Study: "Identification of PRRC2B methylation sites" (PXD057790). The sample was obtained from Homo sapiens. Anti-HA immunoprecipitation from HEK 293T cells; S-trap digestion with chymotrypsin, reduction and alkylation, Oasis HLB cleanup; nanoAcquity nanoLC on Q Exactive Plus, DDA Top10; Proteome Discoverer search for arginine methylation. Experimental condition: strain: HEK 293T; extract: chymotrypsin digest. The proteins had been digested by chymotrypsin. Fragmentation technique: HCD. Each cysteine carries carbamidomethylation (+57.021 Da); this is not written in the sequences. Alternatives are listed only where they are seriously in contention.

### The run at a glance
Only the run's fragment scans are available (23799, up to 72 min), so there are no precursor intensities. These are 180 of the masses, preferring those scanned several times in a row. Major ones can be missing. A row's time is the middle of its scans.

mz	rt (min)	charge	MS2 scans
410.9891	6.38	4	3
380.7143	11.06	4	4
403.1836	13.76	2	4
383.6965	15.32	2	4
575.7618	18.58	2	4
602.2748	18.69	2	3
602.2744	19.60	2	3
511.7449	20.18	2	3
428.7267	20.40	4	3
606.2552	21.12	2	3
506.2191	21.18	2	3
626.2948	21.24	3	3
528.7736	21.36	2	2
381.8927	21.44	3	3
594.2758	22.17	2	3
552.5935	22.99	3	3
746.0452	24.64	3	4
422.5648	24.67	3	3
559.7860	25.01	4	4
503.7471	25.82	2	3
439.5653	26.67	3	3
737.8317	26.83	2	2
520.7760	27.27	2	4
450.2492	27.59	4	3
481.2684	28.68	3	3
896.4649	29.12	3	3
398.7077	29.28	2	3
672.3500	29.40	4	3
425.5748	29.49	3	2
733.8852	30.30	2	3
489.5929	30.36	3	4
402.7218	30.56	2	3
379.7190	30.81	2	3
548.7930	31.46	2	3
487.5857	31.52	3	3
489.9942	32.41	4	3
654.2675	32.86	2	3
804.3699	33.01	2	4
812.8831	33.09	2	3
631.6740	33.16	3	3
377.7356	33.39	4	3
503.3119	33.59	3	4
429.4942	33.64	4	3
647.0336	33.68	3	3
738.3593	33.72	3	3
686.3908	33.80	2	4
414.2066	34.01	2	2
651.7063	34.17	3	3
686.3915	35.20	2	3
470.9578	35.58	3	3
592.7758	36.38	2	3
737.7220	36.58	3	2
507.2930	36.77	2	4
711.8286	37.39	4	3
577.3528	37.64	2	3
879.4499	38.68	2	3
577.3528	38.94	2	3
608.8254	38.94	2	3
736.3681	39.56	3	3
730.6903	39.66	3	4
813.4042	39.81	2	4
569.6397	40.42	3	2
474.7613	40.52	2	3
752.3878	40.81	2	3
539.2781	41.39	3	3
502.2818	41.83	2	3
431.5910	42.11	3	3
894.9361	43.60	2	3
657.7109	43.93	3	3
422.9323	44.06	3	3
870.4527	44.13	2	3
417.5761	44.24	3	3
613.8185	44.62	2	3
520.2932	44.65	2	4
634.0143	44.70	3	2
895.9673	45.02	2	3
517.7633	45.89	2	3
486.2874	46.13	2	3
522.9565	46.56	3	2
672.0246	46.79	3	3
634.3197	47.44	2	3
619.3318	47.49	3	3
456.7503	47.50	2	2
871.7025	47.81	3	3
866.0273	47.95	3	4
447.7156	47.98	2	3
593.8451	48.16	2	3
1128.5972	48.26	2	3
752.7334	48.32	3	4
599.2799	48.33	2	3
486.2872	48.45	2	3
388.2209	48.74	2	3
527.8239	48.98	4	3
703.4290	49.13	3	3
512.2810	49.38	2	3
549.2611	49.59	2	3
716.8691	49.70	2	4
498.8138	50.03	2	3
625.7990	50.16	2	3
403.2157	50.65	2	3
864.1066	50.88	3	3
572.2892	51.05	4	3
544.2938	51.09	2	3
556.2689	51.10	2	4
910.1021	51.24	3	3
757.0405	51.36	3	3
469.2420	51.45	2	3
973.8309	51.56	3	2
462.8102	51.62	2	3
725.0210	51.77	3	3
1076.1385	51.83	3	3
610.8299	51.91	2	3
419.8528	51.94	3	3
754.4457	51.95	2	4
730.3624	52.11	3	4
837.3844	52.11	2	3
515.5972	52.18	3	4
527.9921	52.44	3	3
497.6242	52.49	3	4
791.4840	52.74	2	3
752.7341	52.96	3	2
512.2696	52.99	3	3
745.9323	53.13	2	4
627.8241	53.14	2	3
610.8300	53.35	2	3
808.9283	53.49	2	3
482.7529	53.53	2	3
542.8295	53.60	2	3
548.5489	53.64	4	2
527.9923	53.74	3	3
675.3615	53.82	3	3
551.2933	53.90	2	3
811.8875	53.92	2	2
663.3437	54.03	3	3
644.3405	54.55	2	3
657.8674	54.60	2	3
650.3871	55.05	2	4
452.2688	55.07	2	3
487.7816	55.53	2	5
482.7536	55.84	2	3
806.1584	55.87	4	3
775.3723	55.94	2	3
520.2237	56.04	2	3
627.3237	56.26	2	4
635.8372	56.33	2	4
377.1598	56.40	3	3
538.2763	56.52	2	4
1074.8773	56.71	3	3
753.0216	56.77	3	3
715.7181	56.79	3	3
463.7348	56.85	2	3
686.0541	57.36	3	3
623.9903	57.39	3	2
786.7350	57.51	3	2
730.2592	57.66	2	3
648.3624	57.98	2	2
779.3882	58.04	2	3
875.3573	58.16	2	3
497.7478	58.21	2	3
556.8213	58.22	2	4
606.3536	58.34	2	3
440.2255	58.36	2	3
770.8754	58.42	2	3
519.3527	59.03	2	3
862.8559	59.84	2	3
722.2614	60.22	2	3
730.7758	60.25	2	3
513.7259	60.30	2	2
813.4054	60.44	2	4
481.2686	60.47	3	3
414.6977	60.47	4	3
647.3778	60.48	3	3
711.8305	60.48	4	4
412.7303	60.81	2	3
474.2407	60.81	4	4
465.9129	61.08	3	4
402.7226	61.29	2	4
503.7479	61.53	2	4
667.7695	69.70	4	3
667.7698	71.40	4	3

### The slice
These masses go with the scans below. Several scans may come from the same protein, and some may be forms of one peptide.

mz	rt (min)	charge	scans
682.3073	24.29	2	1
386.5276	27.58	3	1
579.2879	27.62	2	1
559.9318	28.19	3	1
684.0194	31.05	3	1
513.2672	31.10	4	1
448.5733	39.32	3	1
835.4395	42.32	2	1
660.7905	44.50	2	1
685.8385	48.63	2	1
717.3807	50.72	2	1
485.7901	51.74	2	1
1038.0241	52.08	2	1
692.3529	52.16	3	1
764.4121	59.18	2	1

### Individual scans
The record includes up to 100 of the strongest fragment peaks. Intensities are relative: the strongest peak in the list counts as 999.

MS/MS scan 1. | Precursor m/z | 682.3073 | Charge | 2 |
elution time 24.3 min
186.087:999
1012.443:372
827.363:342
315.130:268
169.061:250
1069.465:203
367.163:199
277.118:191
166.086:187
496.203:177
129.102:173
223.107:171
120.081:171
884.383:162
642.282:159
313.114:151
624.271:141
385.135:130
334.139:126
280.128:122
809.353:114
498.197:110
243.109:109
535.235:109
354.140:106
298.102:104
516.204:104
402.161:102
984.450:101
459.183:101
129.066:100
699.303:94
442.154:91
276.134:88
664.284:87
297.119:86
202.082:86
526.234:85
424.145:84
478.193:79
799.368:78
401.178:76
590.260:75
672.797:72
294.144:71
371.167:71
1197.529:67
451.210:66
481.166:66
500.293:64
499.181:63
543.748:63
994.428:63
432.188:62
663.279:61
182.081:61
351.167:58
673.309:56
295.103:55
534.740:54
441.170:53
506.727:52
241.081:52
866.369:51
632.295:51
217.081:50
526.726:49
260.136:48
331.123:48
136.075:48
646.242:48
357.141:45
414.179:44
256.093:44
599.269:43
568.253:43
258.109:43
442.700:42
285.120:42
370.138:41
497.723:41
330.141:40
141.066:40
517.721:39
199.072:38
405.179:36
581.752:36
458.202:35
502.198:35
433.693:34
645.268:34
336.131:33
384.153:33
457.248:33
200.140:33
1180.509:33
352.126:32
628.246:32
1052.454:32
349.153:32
Potential peptides:
1) EDRGPSGQGQGQF with an M+1 precursor, very strong
Labelled peaks: y1 (166.086), y2 (294.144), y3 (351.167), b3 (401.178), b4 (458.202), b6 (642.282), b7 (699.303), b8 (827.363), b8^2 (414.179), b9 (884.383), b9^2 (442.700), b10 (1012.443), b10^2 (506.727), b11 (1069.465), b11^2 (535.235), b12 (1197.529), b12^2 (599.269), y2-H2O (276.134), y2-NH3 (277.118), y3-NH3 (334.139), b3-NH3 (384.153), b4-NH3 (441.170), b6-H2O (624.271), b8-H2O (809.353), b8-H2O^2 (405.179), b9-H2O (866.369), b9-H2O^2 (433.693), b10-H2O (994.428), b10-H2O^2 (497.723), b11-H2O^2 (526.234), b11-NH3^2 (526.726), b12-NH3 (1180.509), b12-H2O^2 (590.260), a2 (217.081), a8 (799.368), a10 (984.450), prec-H2O^2 (672.797), int(GQG) (243.109), int(SGQG) (330.141), int(GQGQ) (371.167), imm. F (120.081)

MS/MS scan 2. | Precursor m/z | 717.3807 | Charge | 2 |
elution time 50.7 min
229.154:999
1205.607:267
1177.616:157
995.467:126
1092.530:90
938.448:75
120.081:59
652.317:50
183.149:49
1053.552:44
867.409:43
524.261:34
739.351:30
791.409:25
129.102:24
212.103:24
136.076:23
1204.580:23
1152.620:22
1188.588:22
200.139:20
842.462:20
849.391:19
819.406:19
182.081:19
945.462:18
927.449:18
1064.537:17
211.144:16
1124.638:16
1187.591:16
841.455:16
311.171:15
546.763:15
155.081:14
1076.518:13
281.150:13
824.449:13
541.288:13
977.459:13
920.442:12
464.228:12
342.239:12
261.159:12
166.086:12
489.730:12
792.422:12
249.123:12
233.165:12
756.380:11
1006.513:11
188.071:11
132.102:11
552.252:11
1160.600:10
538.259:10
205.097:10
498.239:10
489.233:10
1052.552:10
Potential peptides:
1) SWLHQSQAGPLPL, very strong
Labelled peaks: y1 (132.102), y2 (229.154), y3 (342.239), b4 (524.261), b5 (652.317), b6 (739.351), b7 (867.409), b8 (938.448), b9 (995.467), b9^2 (498.239), b10 (1092.530), b10^2 (546.763), b11 (1205.607), y2-H2O (211.144), b7-H2O (849.391), b8-H2O (920.442), b9-H2O (977.459), b9-H2O^2 (489.233), b9-NH3^2 (489.730), b11-H2O (1187.591), b11-NH3 (1188.588), a11 (1177.616), int(GP) (155.081)

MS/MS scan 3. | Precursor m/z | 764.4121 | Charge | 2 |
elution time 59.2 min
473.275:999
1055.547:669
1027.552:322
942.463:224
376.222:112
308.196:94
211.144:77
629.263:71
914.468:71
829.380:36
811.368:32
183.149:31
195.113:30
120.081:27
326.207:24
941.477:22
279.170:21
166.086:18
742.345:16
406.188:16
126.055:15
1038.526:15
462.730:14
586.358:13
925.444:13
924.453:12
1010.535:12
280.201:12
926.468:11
Potential peptides:
1) RNNEDISIIPPLF, very strong
Labelled peaks: y1 (166.086), y2 (279.170), y3 (376.222), y4 (473.275), y5 (586.358), b5 (629.263), b6 (742.345), b7 (829.380), b8 (942.463), b9 (1055.547), b7-H2O (811.368), b7-H2O^2 (406.188), b8-H2O (924.453), b8-NH3 (925.444), b8-H2O^2 (462.730), b9-NH3 (1038.526), a8 (914.468), a9 (1027.552), int(IP-CO) (183.149), int(PP) (195.113), int(IP) (211.144), int(IPP) (308.196), imm. F (120.081)

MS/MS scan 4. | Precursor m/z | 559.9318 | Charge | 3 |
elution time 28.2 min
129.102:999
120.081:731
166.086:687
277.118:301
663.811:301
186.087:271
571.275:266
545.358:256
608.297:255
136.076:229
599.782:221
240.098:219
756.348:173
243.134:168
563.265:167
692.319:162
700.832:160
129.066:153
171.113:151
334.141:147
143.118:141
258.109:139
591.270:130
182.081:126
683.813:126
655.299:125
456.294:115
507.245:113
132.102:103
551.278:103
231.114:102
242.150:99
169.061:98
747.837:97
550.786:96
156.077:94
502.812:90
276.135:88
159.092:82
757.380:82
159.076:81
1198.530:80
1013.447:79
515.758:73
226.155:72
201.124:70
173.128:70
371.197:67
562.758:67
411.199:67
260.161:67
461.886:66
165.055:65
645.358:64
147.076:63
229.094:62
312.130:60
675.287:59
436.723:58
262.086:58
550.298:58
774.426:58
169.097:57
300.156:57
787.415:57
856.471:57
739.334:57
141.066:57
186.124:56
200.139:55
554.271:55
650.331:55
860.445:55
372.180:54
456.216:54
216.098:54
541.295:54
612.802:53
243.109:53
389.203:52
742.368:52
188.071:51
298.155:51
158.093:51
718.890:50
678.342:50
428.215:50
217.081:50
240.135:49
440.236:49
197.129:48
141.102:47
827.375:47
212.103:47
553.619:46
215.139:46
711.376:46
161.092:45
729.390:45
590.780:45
Potential peptides:
1) KWEDRGPSGQGQGQF with an M+1 precursor, very strong
Labelled peaks: y1 (166.086), b2^2 (158.093), b9^2 (507.245), b10^2 (571.275), b11^2 (599.782), b12^2 (663.811), b13^2 (692.319), b14^2 (756.348), y2-H2O (276.135), y2-NH3 (277.118), y3-NH3 (334.141), b2-NH3 (298.155), b10-NH3^2 (562.758), b11-H2O^2 (590.780), b11-NH3^2 (591.270), b12-NH3^2 (655.299), b13-NH3^2 (683.813), b14-NH3^2 (747.837), int(GQG) (243.109), imm. F (120.081), imm. W (159.092), b10-NH3^2 13C (563.265)

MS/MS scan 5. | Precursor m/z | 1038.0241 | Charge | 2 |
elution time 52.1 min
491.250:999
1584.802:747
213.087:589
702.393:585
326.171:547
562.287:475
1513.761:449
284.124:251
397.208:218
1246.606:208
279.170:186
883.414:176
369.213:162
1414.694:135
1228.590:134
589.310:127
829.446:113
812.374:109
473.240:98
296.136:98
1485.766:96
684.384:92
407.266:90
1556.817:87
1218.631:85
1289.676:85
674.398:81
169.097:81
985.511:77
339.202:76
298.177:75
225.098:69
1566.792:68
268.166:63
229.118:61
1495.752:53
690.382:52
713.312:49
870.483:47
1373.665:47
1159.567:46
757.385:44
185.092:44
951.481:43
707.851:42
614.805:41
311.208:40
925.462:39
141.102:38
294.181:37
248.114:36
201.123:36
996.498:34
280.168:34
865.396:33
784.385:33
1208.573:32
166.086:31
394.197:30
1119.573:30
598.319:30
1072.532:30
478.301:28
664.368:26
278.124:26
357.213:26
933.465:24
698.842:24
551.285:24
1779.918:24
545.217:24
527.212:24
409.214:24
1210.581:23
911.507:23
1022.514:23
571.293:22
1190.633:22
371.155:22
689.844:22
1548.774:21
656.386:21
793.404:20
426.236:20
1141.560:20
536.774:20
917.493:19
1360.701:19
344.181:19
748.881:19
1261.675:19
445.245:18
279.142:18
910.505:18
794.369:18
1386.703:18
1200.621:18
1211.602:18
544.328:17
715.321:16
Potential peptides:
1) HSAPPVLPADSSSPAVAPDLF, very strong
Labelled peaks: y1 (166.086), y2 (279.170), y3 (394.197), y4 (491.250), y5 (562.287), y8 (829.446), y14 (1373.665), y18 (1779.918), b2 (225.098), b3 (296.136), b6 (589.310), b7 (702.393), b9 (870.483), b10 (985.511), b11 (1072.532), b11^2 (536.774), b12 (1159.567), b13 (1246.606), b15 (1414.694), b15^2 (707.851), b16 (1513.761), b16^2 (757.385), b17 (1584.802), y4-H2O (473.240), b3-H2O (278.124), b6-H2O (571.293), b7-H2O (684.384), b12-H2O (1141.560), b13-H2O (1228.590), b13-H2O^2 (614.805), b15-H2O^2 (698.842), b16-H2O (1495.752), b17-H2O (1566.792), a7 (674.398), a15 (1386.703), a16 (1485.766), int(AP-CO) (141.102), int(AP) (169.097), int(SP) (185.092), int(DL-CO) (201.123), int(PD) (213.087), int(DL) (229.118), int(PAV) (268.166), int(PAD) (284.124), int(PPV) (294.181), int(PDL) (326.171), int(PAVA) (339.202), int(PADS) (371.155), int(LPAD) (397.208), int(PPVL) (407.266), int(PVLPA) (478.301), int(PADSSS) (545.217), int(PAVAPD) (551.285)

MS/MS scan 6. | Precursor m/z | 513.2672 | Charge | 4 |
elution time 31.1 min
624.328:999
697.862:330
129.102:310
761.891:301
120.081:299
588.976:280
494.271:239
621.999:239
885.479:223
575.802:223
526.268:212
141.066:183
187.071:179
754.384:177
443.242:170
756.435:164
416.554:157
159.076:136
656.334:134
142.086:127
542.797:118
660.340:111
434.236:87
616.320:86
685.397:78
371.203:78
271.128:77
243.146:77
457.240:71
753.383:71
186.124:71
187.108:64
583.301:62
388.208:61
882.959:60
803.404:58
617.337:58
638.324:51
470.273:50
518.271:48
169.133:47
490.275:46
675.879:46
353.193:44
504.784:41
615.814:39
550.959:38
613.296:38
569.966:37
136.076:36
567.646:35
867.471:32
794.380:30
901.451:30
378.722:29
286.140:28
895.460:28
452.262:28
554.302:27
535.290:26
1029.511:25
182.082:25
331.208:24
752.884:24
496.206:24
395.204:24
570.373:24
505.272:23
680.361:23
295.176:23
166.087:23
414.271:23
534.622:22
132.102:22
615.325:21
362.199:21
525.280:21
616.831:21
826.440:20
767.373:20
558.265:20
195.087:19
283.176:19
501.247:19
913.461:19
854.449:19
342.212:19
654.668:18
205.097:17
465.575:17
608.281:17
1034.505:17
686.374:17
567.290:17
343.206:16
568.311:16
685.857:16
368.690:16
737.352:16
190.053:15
Potential peptides:
1) ADVGGKQFPVTRGQDVGRY, very strong
Labelled peaks: y1 (182.082), y3 (395.204), y4 (494.271), y6 (737.352), y7 (794.380), y9^2 (526.268), y10^2 (575.802), y11^2 (624.328), y11^3 (416.554), y12^2 (697.862), y12^3 (465.575), y13^2 (761.891), y14^3 (550.959), y15^2 (854.449), y15^3 (569.966), y16^2 (882.959), y16^3 (588.976), y17^3 (621.999), y18^3 (660.340), b2 (187.071), b3 (286.140), b7 (656.334), b8 (803.404), y9-NH3 (1034.505), y10-NH3^2 (567.290), y11-H2O^2 (615.325), y11-NH3^2 (615.814), y13-H2O^2 (752.884), y13-NH3^2 (753.383), b7-H2O (638.324), a2 (159.076), int(GK) (186.124), int(GGK) (243.146), int(VGGK) (342.212), int(GGKQ) (371.203), imm. F (120.081), imm. Y (136.076)

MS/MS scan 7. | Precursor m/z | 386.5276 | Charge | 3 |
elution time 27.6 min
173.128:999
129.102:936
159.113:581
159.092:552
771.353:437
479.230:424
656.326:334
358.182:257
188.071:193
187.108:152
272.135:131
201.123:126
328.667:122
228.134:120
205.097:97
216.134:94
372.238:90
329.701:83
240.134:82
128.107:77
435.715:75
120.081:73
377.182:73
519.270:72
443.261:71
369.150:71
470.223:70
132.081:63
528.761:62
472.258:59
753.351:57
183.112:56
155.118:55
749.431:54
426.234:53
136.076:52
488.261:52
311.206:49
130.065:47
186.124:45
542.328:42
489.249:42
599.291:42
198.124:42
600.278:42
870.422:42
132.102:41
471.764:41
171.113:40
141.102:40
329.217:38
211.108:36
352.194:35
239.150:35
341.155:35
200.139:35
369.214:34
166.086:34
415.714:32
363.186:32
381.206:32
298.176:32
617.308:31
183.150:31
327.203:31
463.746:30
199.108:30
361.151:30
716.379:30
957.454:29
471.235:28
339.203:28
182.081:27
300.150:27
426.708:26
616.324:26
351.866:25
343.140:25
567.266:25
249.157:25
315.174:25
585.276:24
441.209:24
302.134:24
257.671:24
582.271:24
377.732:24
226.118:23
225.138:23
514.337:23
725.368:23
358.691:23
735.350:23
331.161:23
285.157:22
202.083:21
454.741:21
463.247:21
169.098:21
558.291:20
Potential peptides:
1) TVSVDHRGTW, very strong
Labelled peaks: y1 (205.097), y4 (519.270), y5 (656.326), y5^2 (328.667), y6 (771.353), y7 (870.422), y7^2 (435.715), y8 (957.454), y8^2 (479.230), y9^2 (528.761), b2 (201.123), y7-H2O^2 (426.708), y8-H2O^2 (470.223), b2-H2O (183.112), b4-H2O (369.214), a2 (173.128), int(VS-CO) (159.113), int(VS-H2O) (169.098), int(VS) (187.108), int(SVD) (302.134), int(RGT) (315.174), imm. W (159.092)

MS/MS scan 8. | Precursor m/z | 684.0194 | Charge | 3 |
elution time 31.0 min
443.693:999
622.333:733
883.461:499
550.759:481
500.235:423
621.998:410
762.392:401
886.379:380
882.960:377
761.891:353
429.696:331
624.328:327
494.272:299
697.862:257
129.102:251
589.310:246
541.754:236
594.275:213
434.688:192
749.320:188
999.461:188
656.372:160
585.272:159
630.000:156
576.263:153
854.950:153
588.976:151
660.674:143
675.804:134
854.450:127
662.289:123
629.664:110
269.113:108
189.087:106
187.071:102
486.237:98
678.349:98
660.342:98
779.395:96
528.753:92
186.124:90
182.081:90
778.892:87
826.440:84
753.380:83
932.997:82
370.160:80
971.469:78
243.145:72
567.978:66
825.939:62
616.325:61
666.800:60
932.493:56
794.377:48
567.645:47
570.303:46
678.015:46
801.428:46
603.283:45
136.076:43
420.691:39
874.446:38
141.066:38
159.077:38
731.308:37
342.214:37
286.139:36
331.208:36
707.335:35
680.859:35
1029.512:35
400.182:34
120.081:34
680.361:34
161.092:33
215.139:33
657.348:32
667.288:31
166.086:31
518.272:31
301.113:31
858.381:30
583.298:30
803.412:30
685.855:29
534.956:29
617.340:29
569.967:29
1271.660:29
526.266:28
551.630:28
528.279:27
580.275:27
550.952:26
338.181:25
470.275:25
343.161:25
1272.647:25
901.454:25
Same neutral mass as scan 6, at another charge and at about the same time. Recurring here: that scan's y11^2, y12^2, y13^2, y15^2, y16^2, y16^3, y17^3 and y18^3.
Potential peptides:
1) ADVGGKQFPVTRGQDVGRY, very strong
Labelled peaks: y1 (182.081), y2 (338.181), y4 (494.272), y7 (794.377), y9^2 (526.266), y11^2 (624.328), y12^2 (697.862), y13^2 (761.891), y14^2 (825.939), y15^2 (854.450), y16^2 (882.960), y16^3 (588.976), y17^2 (932.493), y17^3 (621.998), y18^3 (660.342), b2 (187.071), b3 (286.139), b4 (343.161), b5 (400.182), b6 (528.279), b13^2 (657.348), b15^2 (778.892), y13-NH3^2 (753.380), y16-NH3^2 (874.446), a2 (159.077), prec-H2O^3 (678.015), prec-NH3^3 (678.349), int(GGK) (243.145), int(GQD) (301.113), int(VGGK) (342.214), imm. F (120.081), imm. Y (136.076), y16^3 13C (589.310), y17^3 13C (622.333), y18^3 13C (660.674), y13^2 13C (762.392), b15^2 13C (779.395), y14^2 13C (826.440), y15^2 13C (854.950), y16^2 13C (883.461), y17^2 13C (932.997)
Likely co-fragmented peptide: NRDFESHITSY (2+, m/z 684.81): y2 (269.113), y3 (370.160), b5 (662.289), y6 (707.335), b6 (749.320), b7 (886.379), b8 (999.461)

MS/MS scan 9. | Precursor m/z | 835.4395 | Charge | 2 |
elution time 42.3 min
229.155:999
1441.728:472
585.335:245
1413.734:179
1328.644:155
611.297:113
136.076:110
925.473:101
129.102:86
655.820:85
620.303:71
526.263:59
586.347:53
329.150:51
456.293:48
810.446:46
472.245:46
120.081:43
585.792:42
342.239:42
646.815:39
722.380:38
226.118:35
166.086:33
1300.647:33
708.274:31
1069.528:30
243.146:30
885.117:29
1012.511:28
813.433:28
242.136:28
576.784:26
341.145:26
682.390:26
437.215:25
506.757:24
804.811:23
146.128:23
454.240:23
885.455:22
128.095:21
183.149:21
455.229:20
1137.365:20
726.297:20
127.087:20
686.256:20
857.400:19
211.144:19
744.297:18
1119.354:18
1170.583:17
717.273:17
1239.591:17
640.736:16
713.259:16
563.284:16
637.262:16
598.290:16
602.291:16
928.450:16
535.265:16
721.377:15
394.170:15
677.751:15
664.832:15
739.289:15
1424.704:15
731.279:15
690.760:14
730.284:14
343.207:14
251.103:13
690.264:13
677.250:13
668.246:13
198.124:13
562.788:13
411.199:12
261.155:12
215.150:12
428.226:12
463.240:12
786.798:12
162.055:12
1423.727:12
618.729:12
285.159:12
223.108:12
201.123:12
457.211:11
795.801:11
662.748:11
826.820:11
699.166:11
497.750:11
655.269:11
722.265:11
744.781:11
Potential peptides:
1) RVTVEPQDSGTSALPL, very strong
Labelled peaks: y2 (229.155), y3 (342.239), b4 (456.293), b5 (585.335), b6 (682.390), b7 (810.446), b8 (925.473), b8^2 (463.240), b9 (1012.511), b9^2 (506.757), b10 (1069.528), b10^2 (535.265), b11 (1170.583), b11^2 (585.792), b13 (1328.644), b13^2 (664.832), b14 (1441.728), y2-H2O (211.144), b8-H2O^2 (454.240), b9-H2O^2 (497.750), b10-H2O^2 (526.263), b11-H2O^2 (576.784), b12-H2O (1239.591), b12-H2O^2 (620.303), b13-H2O^2 (655.820), b14-H2O (1423.727), b14-NH3 (1424.704), a13 (1300.647), a14 (1413.734), int(PQ-CO) (198.124), int(VT) (201.123), int(PQ) (226.118), int(PQD) (341.145)

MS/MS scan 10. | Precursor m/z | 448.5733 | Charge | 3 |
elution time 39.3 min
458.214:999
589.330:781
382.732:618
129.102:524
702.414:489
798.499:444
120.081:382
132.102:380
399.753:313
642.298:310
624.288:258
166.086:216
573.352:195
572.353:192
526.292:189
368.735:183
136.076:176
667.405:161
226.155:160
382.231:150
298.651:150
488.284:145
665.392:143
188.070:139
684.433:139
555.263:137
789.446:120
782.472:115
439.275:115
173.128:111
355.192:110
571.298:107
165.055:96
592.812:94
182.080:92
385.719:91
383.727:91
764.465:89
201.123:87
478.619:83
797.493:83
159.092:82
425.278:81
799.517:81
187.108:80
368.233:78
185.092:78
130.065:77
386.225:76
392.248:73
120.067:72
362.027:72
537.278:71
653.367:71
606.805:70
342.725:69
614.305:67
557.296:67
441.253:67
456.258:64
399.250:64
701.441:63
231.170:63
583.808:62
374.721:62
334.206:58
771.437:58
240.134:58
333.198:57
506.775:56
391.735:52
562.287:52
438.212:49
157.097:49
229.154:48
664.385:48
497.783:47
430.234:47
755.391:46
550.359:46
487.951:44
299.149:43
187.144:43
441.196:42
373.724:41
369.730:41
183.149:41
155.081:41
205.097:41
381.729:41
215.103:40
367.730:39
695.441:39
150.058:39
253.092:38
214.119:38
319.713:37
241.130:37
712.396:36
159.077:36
Potential peptides:
1) RWDPSLTREAL, very strong
Labelled peaks: y1 (132.102), y4 (488.284), y5 (589.330), y6 (702.414), y7 (789.446), b3 (458.214), b4 (555.263), b5 (642.298), b6 (755.391), b8^2 (506.775), b9^2 (571.298), b10^2 (606.805), y7-H2O (771.437), y7-H2O^2 (386.225), b3-NH3 (441.196), b5-H2O (624.288), b9-H2O^2 (562.287), a5 (614.305), imm. W (159.092)

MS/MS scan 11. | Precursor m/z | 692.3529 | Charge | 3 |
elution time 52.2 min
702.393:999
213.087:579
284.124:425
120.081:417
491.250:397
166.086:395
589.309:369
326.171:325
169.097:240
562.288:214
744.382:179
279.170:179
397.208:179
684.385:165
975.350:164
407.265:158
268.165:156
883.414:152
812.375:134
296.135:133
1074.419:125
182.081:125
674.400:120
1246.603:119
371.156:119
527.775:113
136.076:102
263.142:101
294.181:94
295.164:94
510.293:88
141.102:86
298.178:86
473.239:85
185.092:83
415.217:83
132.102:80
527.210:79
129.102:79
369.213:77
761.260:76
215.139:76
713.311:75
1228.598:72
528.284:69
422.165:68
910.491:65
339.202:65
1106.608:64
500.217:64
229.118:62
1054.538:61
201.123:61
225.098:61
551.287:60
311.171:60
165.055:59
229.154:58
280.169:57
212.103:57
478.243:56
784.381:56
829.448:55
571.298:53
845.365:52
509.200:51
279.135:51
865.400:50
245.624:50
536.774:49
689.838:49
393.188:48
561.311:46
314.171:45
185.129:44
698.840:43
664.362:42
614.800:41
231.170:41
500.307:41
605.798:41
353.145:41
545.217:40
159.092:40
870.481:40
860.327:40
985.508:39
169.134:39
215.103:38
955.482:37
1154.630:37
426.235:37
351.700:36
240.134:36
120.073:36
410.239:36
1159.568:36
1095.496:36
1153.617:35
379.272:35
Same neutral mass as scan 5, in a different charge state and at about the same time. Recurring here: scan 5's b11^2, b12, b13, y1, y2, y4, y5 and y8.
Potential peptides:
1) HSAPPVLPADSSSPAVAPDLF, very strong
Labelled peaks: y1 (166.086), y2 (279.170), y4 (491.250), y5 (562.288), y8 (829.448), b2 (225.098), b3 (296.135), b4 (393.188), b5^2 (245.624), b6 (589.309), b7 (702.393), b7^2 (351.700), b9 (870.481), b10 (985.508), b11^2 (536.774), b12 (1159.568), b13 (1246.603), b20^2 (955.482), y4-H2O (473.239), b6-H2O (571.298), b7-H2O (684.385), b11-H2O (1054.538), b13-H2O (1228.598), b13-H2O^2 (614.800), b15-H2O^2 (698.840), a6 (561.311), a7 (674.400), int(AP-CO) (141.102), int(AP) (169.097), int(SP) (185.092), int(DL-CO) (201.123), int(PD) (213.087), int(DL) (229.118), int(PAV) (268.165), int(PAD) (284.124), int(PPV) (294.181), int(PDL) (326.171), int(PAVA) (339.202), int(PADS) (371.156), int(LPAD) (397.208), int(PPVL) (407.265), int(PADSSS) (545.217), imm. F (120.081)

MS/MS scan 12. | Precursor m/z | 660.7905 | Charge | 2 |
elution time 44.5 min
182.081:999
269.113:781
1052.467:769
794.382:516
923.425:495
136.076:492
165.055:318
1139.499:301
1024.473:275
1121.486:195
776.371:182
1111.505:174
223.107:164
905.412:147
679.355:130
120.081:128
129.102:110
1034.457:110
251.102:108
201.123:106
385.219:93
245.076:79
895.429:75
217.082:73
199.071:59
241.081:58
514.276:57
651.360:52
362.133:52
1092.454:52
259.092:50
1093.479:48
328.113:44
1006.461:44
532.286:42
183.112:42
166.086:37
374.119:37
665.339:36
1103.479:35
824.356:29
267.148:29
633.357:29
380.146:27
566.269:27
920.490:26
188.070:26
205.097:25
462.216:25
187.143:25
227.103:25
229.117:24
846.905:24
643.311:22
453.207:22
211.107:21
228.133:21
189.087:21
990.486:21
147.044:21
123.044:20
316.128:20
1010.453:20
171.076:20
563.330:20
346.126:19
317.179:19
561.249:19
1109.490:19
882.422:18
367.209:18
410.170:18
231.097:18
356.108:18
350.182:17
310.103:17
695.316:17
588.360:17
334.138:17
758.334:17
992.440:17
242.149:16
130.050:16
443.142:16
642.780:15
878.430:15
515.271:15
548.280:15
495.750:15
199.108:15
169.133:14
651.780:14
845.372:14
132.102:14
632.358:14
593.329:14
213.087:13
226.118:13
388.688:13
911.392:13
Potential peptides:
1) EVRFFDEESY, very strong
Labelled peaks: y1 (182.081), y2 (269.113), y8 (1092.454), b2 (229.117), b3 (385.219), b4 (532.286), b5 (679.355), b6 (794.382), b7 (923.425), b7^2 (462.216), b8 (1052.467), b9 (1139.499), y2-H2O (251.102), y3-H2O (380.146), b2-H2O (211.107), b3-H2O (367.209), b4-H2O (514.276), b6-H2O (776.371), b6-H2O^2 (388.688), b7-H2O (905.412), b7-H2O^2 (453.207), b8-H2O (1034.457), b9-H2O (1121.486), b9-H2O^2 (561.249), a2 (201.123), a5 (651.360), a7 (895.429), a8 (1024.473), a9 (1111.505), prec-H2O^2 (651.780), int(ES-CO) (189.087), int(ES-H2O) (199.071), int(ES) (217.082), int(EE-CO) (231.097), int(EE-H2O) (241.081), int(DE) (245.076), int(EE) (259.092), int(EES-H2O) (328.113), int(EES) (346.126), int(DEE-H2O) (356.108), int(DEE) (374.119), int(FFD) (410.170), int(RFFD) (566.269), imm. F (120.081), imm. Y (136.076)

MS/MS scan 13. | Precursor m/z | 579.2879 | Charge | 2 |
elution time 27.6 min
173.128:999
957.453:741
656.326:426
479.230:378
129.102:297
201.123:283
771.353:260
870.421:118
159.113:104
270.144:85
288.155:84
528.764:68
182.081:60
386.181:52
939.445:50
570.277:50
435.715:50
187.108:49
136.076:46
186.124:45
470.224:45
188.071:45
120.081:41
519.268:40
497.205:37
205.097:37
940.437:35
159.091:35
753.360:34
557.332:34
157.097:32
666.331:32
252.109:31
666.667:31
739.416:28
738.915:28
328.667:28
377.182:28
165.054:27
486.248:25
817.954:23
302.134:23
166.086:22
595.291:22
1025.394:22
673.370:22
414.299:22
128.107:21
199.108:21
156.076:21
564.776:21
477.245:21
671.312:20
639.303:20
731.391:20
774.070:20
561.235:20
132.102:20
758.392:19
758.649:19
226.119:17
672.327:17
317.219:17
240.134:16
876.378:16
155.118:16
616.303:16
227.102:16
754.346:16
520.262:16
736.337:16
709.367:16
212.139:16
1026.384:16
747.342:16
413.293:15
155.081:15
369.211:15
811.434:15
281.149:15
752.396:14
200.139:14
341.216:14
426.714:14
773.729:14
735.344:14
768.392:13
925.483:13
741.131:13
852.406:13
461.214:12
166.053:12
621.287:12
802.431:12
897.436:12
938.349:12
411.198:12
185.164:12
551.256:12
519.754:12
Same neutral mass as scan 7, in a different charge state and at about the same time. Shared peaks include scan 7's y5, y5^2, y6, y7, y7^2, y8, y8^2 and y9^2.
Potential peptides:
1) TVSVDHRGTW, very strong
Labelled peaks: y1 (205.097), y4 (519.268), y5 (656.326), y5^2 (328.667), y6 (771.353), y6^2 (386.181), y7 (870.421), y7^2 (435.715), y8 (957.453), y8^2 (479.230), y9^2 (528.764), b2 (201.123), b3 (288.155), b9^2 (477.245), y7-H2O (852.406), y8-H2O (939.445), y8-H2O^2 (470.224), y9-H2O^2 (519.754), b3-H2O (270.144), b4-H2O (369.211), a2 (173.128), int(VS-CO) (159.113), int(VS) (187.108), int(SVD) (302.134), imm. W (159.091)

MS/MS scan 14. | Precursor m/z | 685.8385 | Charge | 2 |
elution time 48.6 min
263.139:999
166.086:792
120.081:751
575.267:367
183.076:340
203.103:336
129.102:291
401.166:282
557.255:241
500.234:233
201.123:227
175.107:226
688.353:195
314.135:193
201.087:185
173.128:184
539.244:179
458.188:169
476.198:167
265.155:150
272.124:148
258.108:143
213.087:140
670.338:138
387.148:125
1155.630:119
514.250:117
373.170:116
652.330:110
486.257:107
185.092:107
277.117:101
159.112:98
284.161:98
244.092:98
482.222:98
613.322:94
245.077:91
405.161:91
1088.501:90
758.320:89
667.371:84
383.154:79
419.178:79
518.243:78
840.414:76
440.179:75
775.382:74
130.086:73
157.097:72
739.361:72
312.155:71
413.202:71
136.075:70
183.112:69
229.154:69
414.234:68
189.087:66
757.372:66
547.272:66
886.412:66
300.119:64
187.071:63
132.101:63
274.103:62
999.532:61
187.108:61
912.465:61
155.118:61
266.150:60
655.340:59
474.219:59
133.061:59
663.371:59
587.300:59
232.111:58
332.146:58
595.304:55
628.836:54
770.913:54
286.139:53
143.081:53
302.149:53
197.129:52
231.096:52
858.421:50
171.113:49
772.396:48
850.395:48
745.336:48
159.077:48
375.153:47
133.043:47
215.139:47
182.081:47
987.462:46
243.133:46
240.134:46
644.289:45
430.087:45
Potential peptides:
1) TTSDAVISTETVF, very strong
Labelled peaks: y1 (166.086), y2 (265.155), b2 (203.103), b4 (405.161), b5 (476.198), b6 (575.267), b7 (688.353), b8 (775.382), b2-H2O (185.092), b3-H2O (272.124), b4-H2O (387.148), b5-H2O (458.188), b6-H2O (557.255), b7-H2O (670.338), b8-H2O (757.372), b9-H2O (858.421), b10-H2O (987.462), b11-H2O (1088.501), a2 (175.107), a6 (547.272), int(SDA) (274.103), int(DAV) (286.139), int(TET-H2O) (314.135), int(TET) (332.146), int(SDAV) (373.170), int(TSDA) (375.153), int(STET) (419.178), imm. F (120.081)

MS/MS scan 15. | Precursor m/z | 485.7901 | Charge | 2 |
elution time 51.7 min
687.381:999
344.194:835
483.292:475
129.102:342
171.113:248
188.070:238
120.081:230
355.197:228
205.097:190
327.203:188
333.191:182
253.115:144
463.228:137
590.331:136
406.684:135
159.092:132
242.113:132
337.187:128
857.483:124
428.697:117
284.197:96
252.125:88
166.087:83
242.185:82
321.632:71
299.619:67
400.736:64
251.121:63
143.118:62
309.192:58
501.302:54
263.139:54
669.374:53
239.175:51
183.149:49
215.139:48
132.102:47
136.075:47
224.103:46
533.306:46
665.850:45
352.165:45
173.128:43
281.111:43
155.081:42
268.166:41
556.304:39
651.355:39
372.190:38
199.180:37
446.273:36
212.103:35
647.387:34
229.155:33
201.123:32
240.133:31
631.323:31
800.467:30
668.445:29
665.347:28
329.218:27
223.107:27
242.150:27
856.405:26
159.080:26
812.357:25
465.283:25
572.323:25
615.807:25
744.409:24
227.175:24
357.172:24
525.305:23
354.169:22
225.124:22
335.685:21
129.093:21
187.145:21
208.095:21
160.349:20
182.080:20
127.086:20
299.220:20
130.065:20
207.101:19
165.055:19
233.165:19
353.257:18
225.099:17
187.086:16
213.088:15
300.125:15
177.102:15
Potential peptides:
1) LGLPGSLKW, very strong
Labelled peaks: y1 (205.097), y2 (333.191), y3 (446.273), y4 (533.306), y5 (590.331), y6 (687.381), y6^2 (344.194), y7 (800.467), y7^2 (400.736), y8 (857.483), b2 (171.113), b3 (284.197), b6 (525.305), y1-H2O (187.086), y5-H2O (572.323), y6-H2O (669.374), y6-NH3^2 (335.685), a2 (143.118), int(PG-CO) (127.086), int(PG) (155.081), int(SL-CO) (173.128), int(SL) (201.123), int(PGS-H2O) (224.103), int(PGS) (242.113), int(LK) (242.185), int(GLP) (268.166), int(SLK) (329.218), int(LPGS) (355.197), int(PGSLK) (483.292), imm. W (159.092)

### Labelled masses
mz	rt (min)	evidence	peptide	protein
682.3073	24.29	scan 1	EDRGPSGQGQGQF with an M+1 precursor	MOGS
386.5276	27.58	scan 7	TVSVDHRGTW	SSR4
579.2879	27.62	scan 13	TVSVDHRGTW	SSR4
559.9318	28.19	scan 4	KWEDRGPSGQGQGQF with an M+1 precursor	MOGS
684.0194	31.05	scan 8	ADVGGKQFPVTRGQDVGRY	SSR4
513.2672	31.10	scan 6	ADVGGKQFPVTRGQDVGRY	SSR4
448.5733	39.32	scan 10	RWDPSLTREAL	MOGS
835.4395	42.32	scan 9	RVTVEPQDSGTSALPL	MOGS
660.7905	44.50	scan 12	EVRFFDEESY	SSR4
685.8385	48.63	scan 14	TTSDAVISTETVF	SSR4
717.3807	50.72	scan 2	SWLHQSQAGPLPL	MOGS
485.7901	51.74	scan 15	LGLPGSLKW	MOGS
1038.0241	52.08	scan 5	HSAPPVLPADSSSPAVAPDLF	MOGS
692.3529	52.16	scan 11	HSAPPVLPADSSSPAVAPDLF	MOGS
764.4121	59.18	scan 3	RNNEDISIIPPLF	SSR4

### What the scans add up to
- Scans 1, 2, 4, 5, 9, 10, 11 and 15: 7 peptides of Mannosyl-oligosaccharide glucosidase (MOGS, Q13724). These scans cover residues 75-95, 187-202, 298-319, 461-471 and 546-558 of its 837 residues.
- Scans 3, 6, 7, 8, 12, 13 and 14: 5 peptides of Translocon-associated protein subunit delta (SSR4, P51571). These scans cover residues 37-49, 68-86, 103-112 and 120-142 of its 173 residues.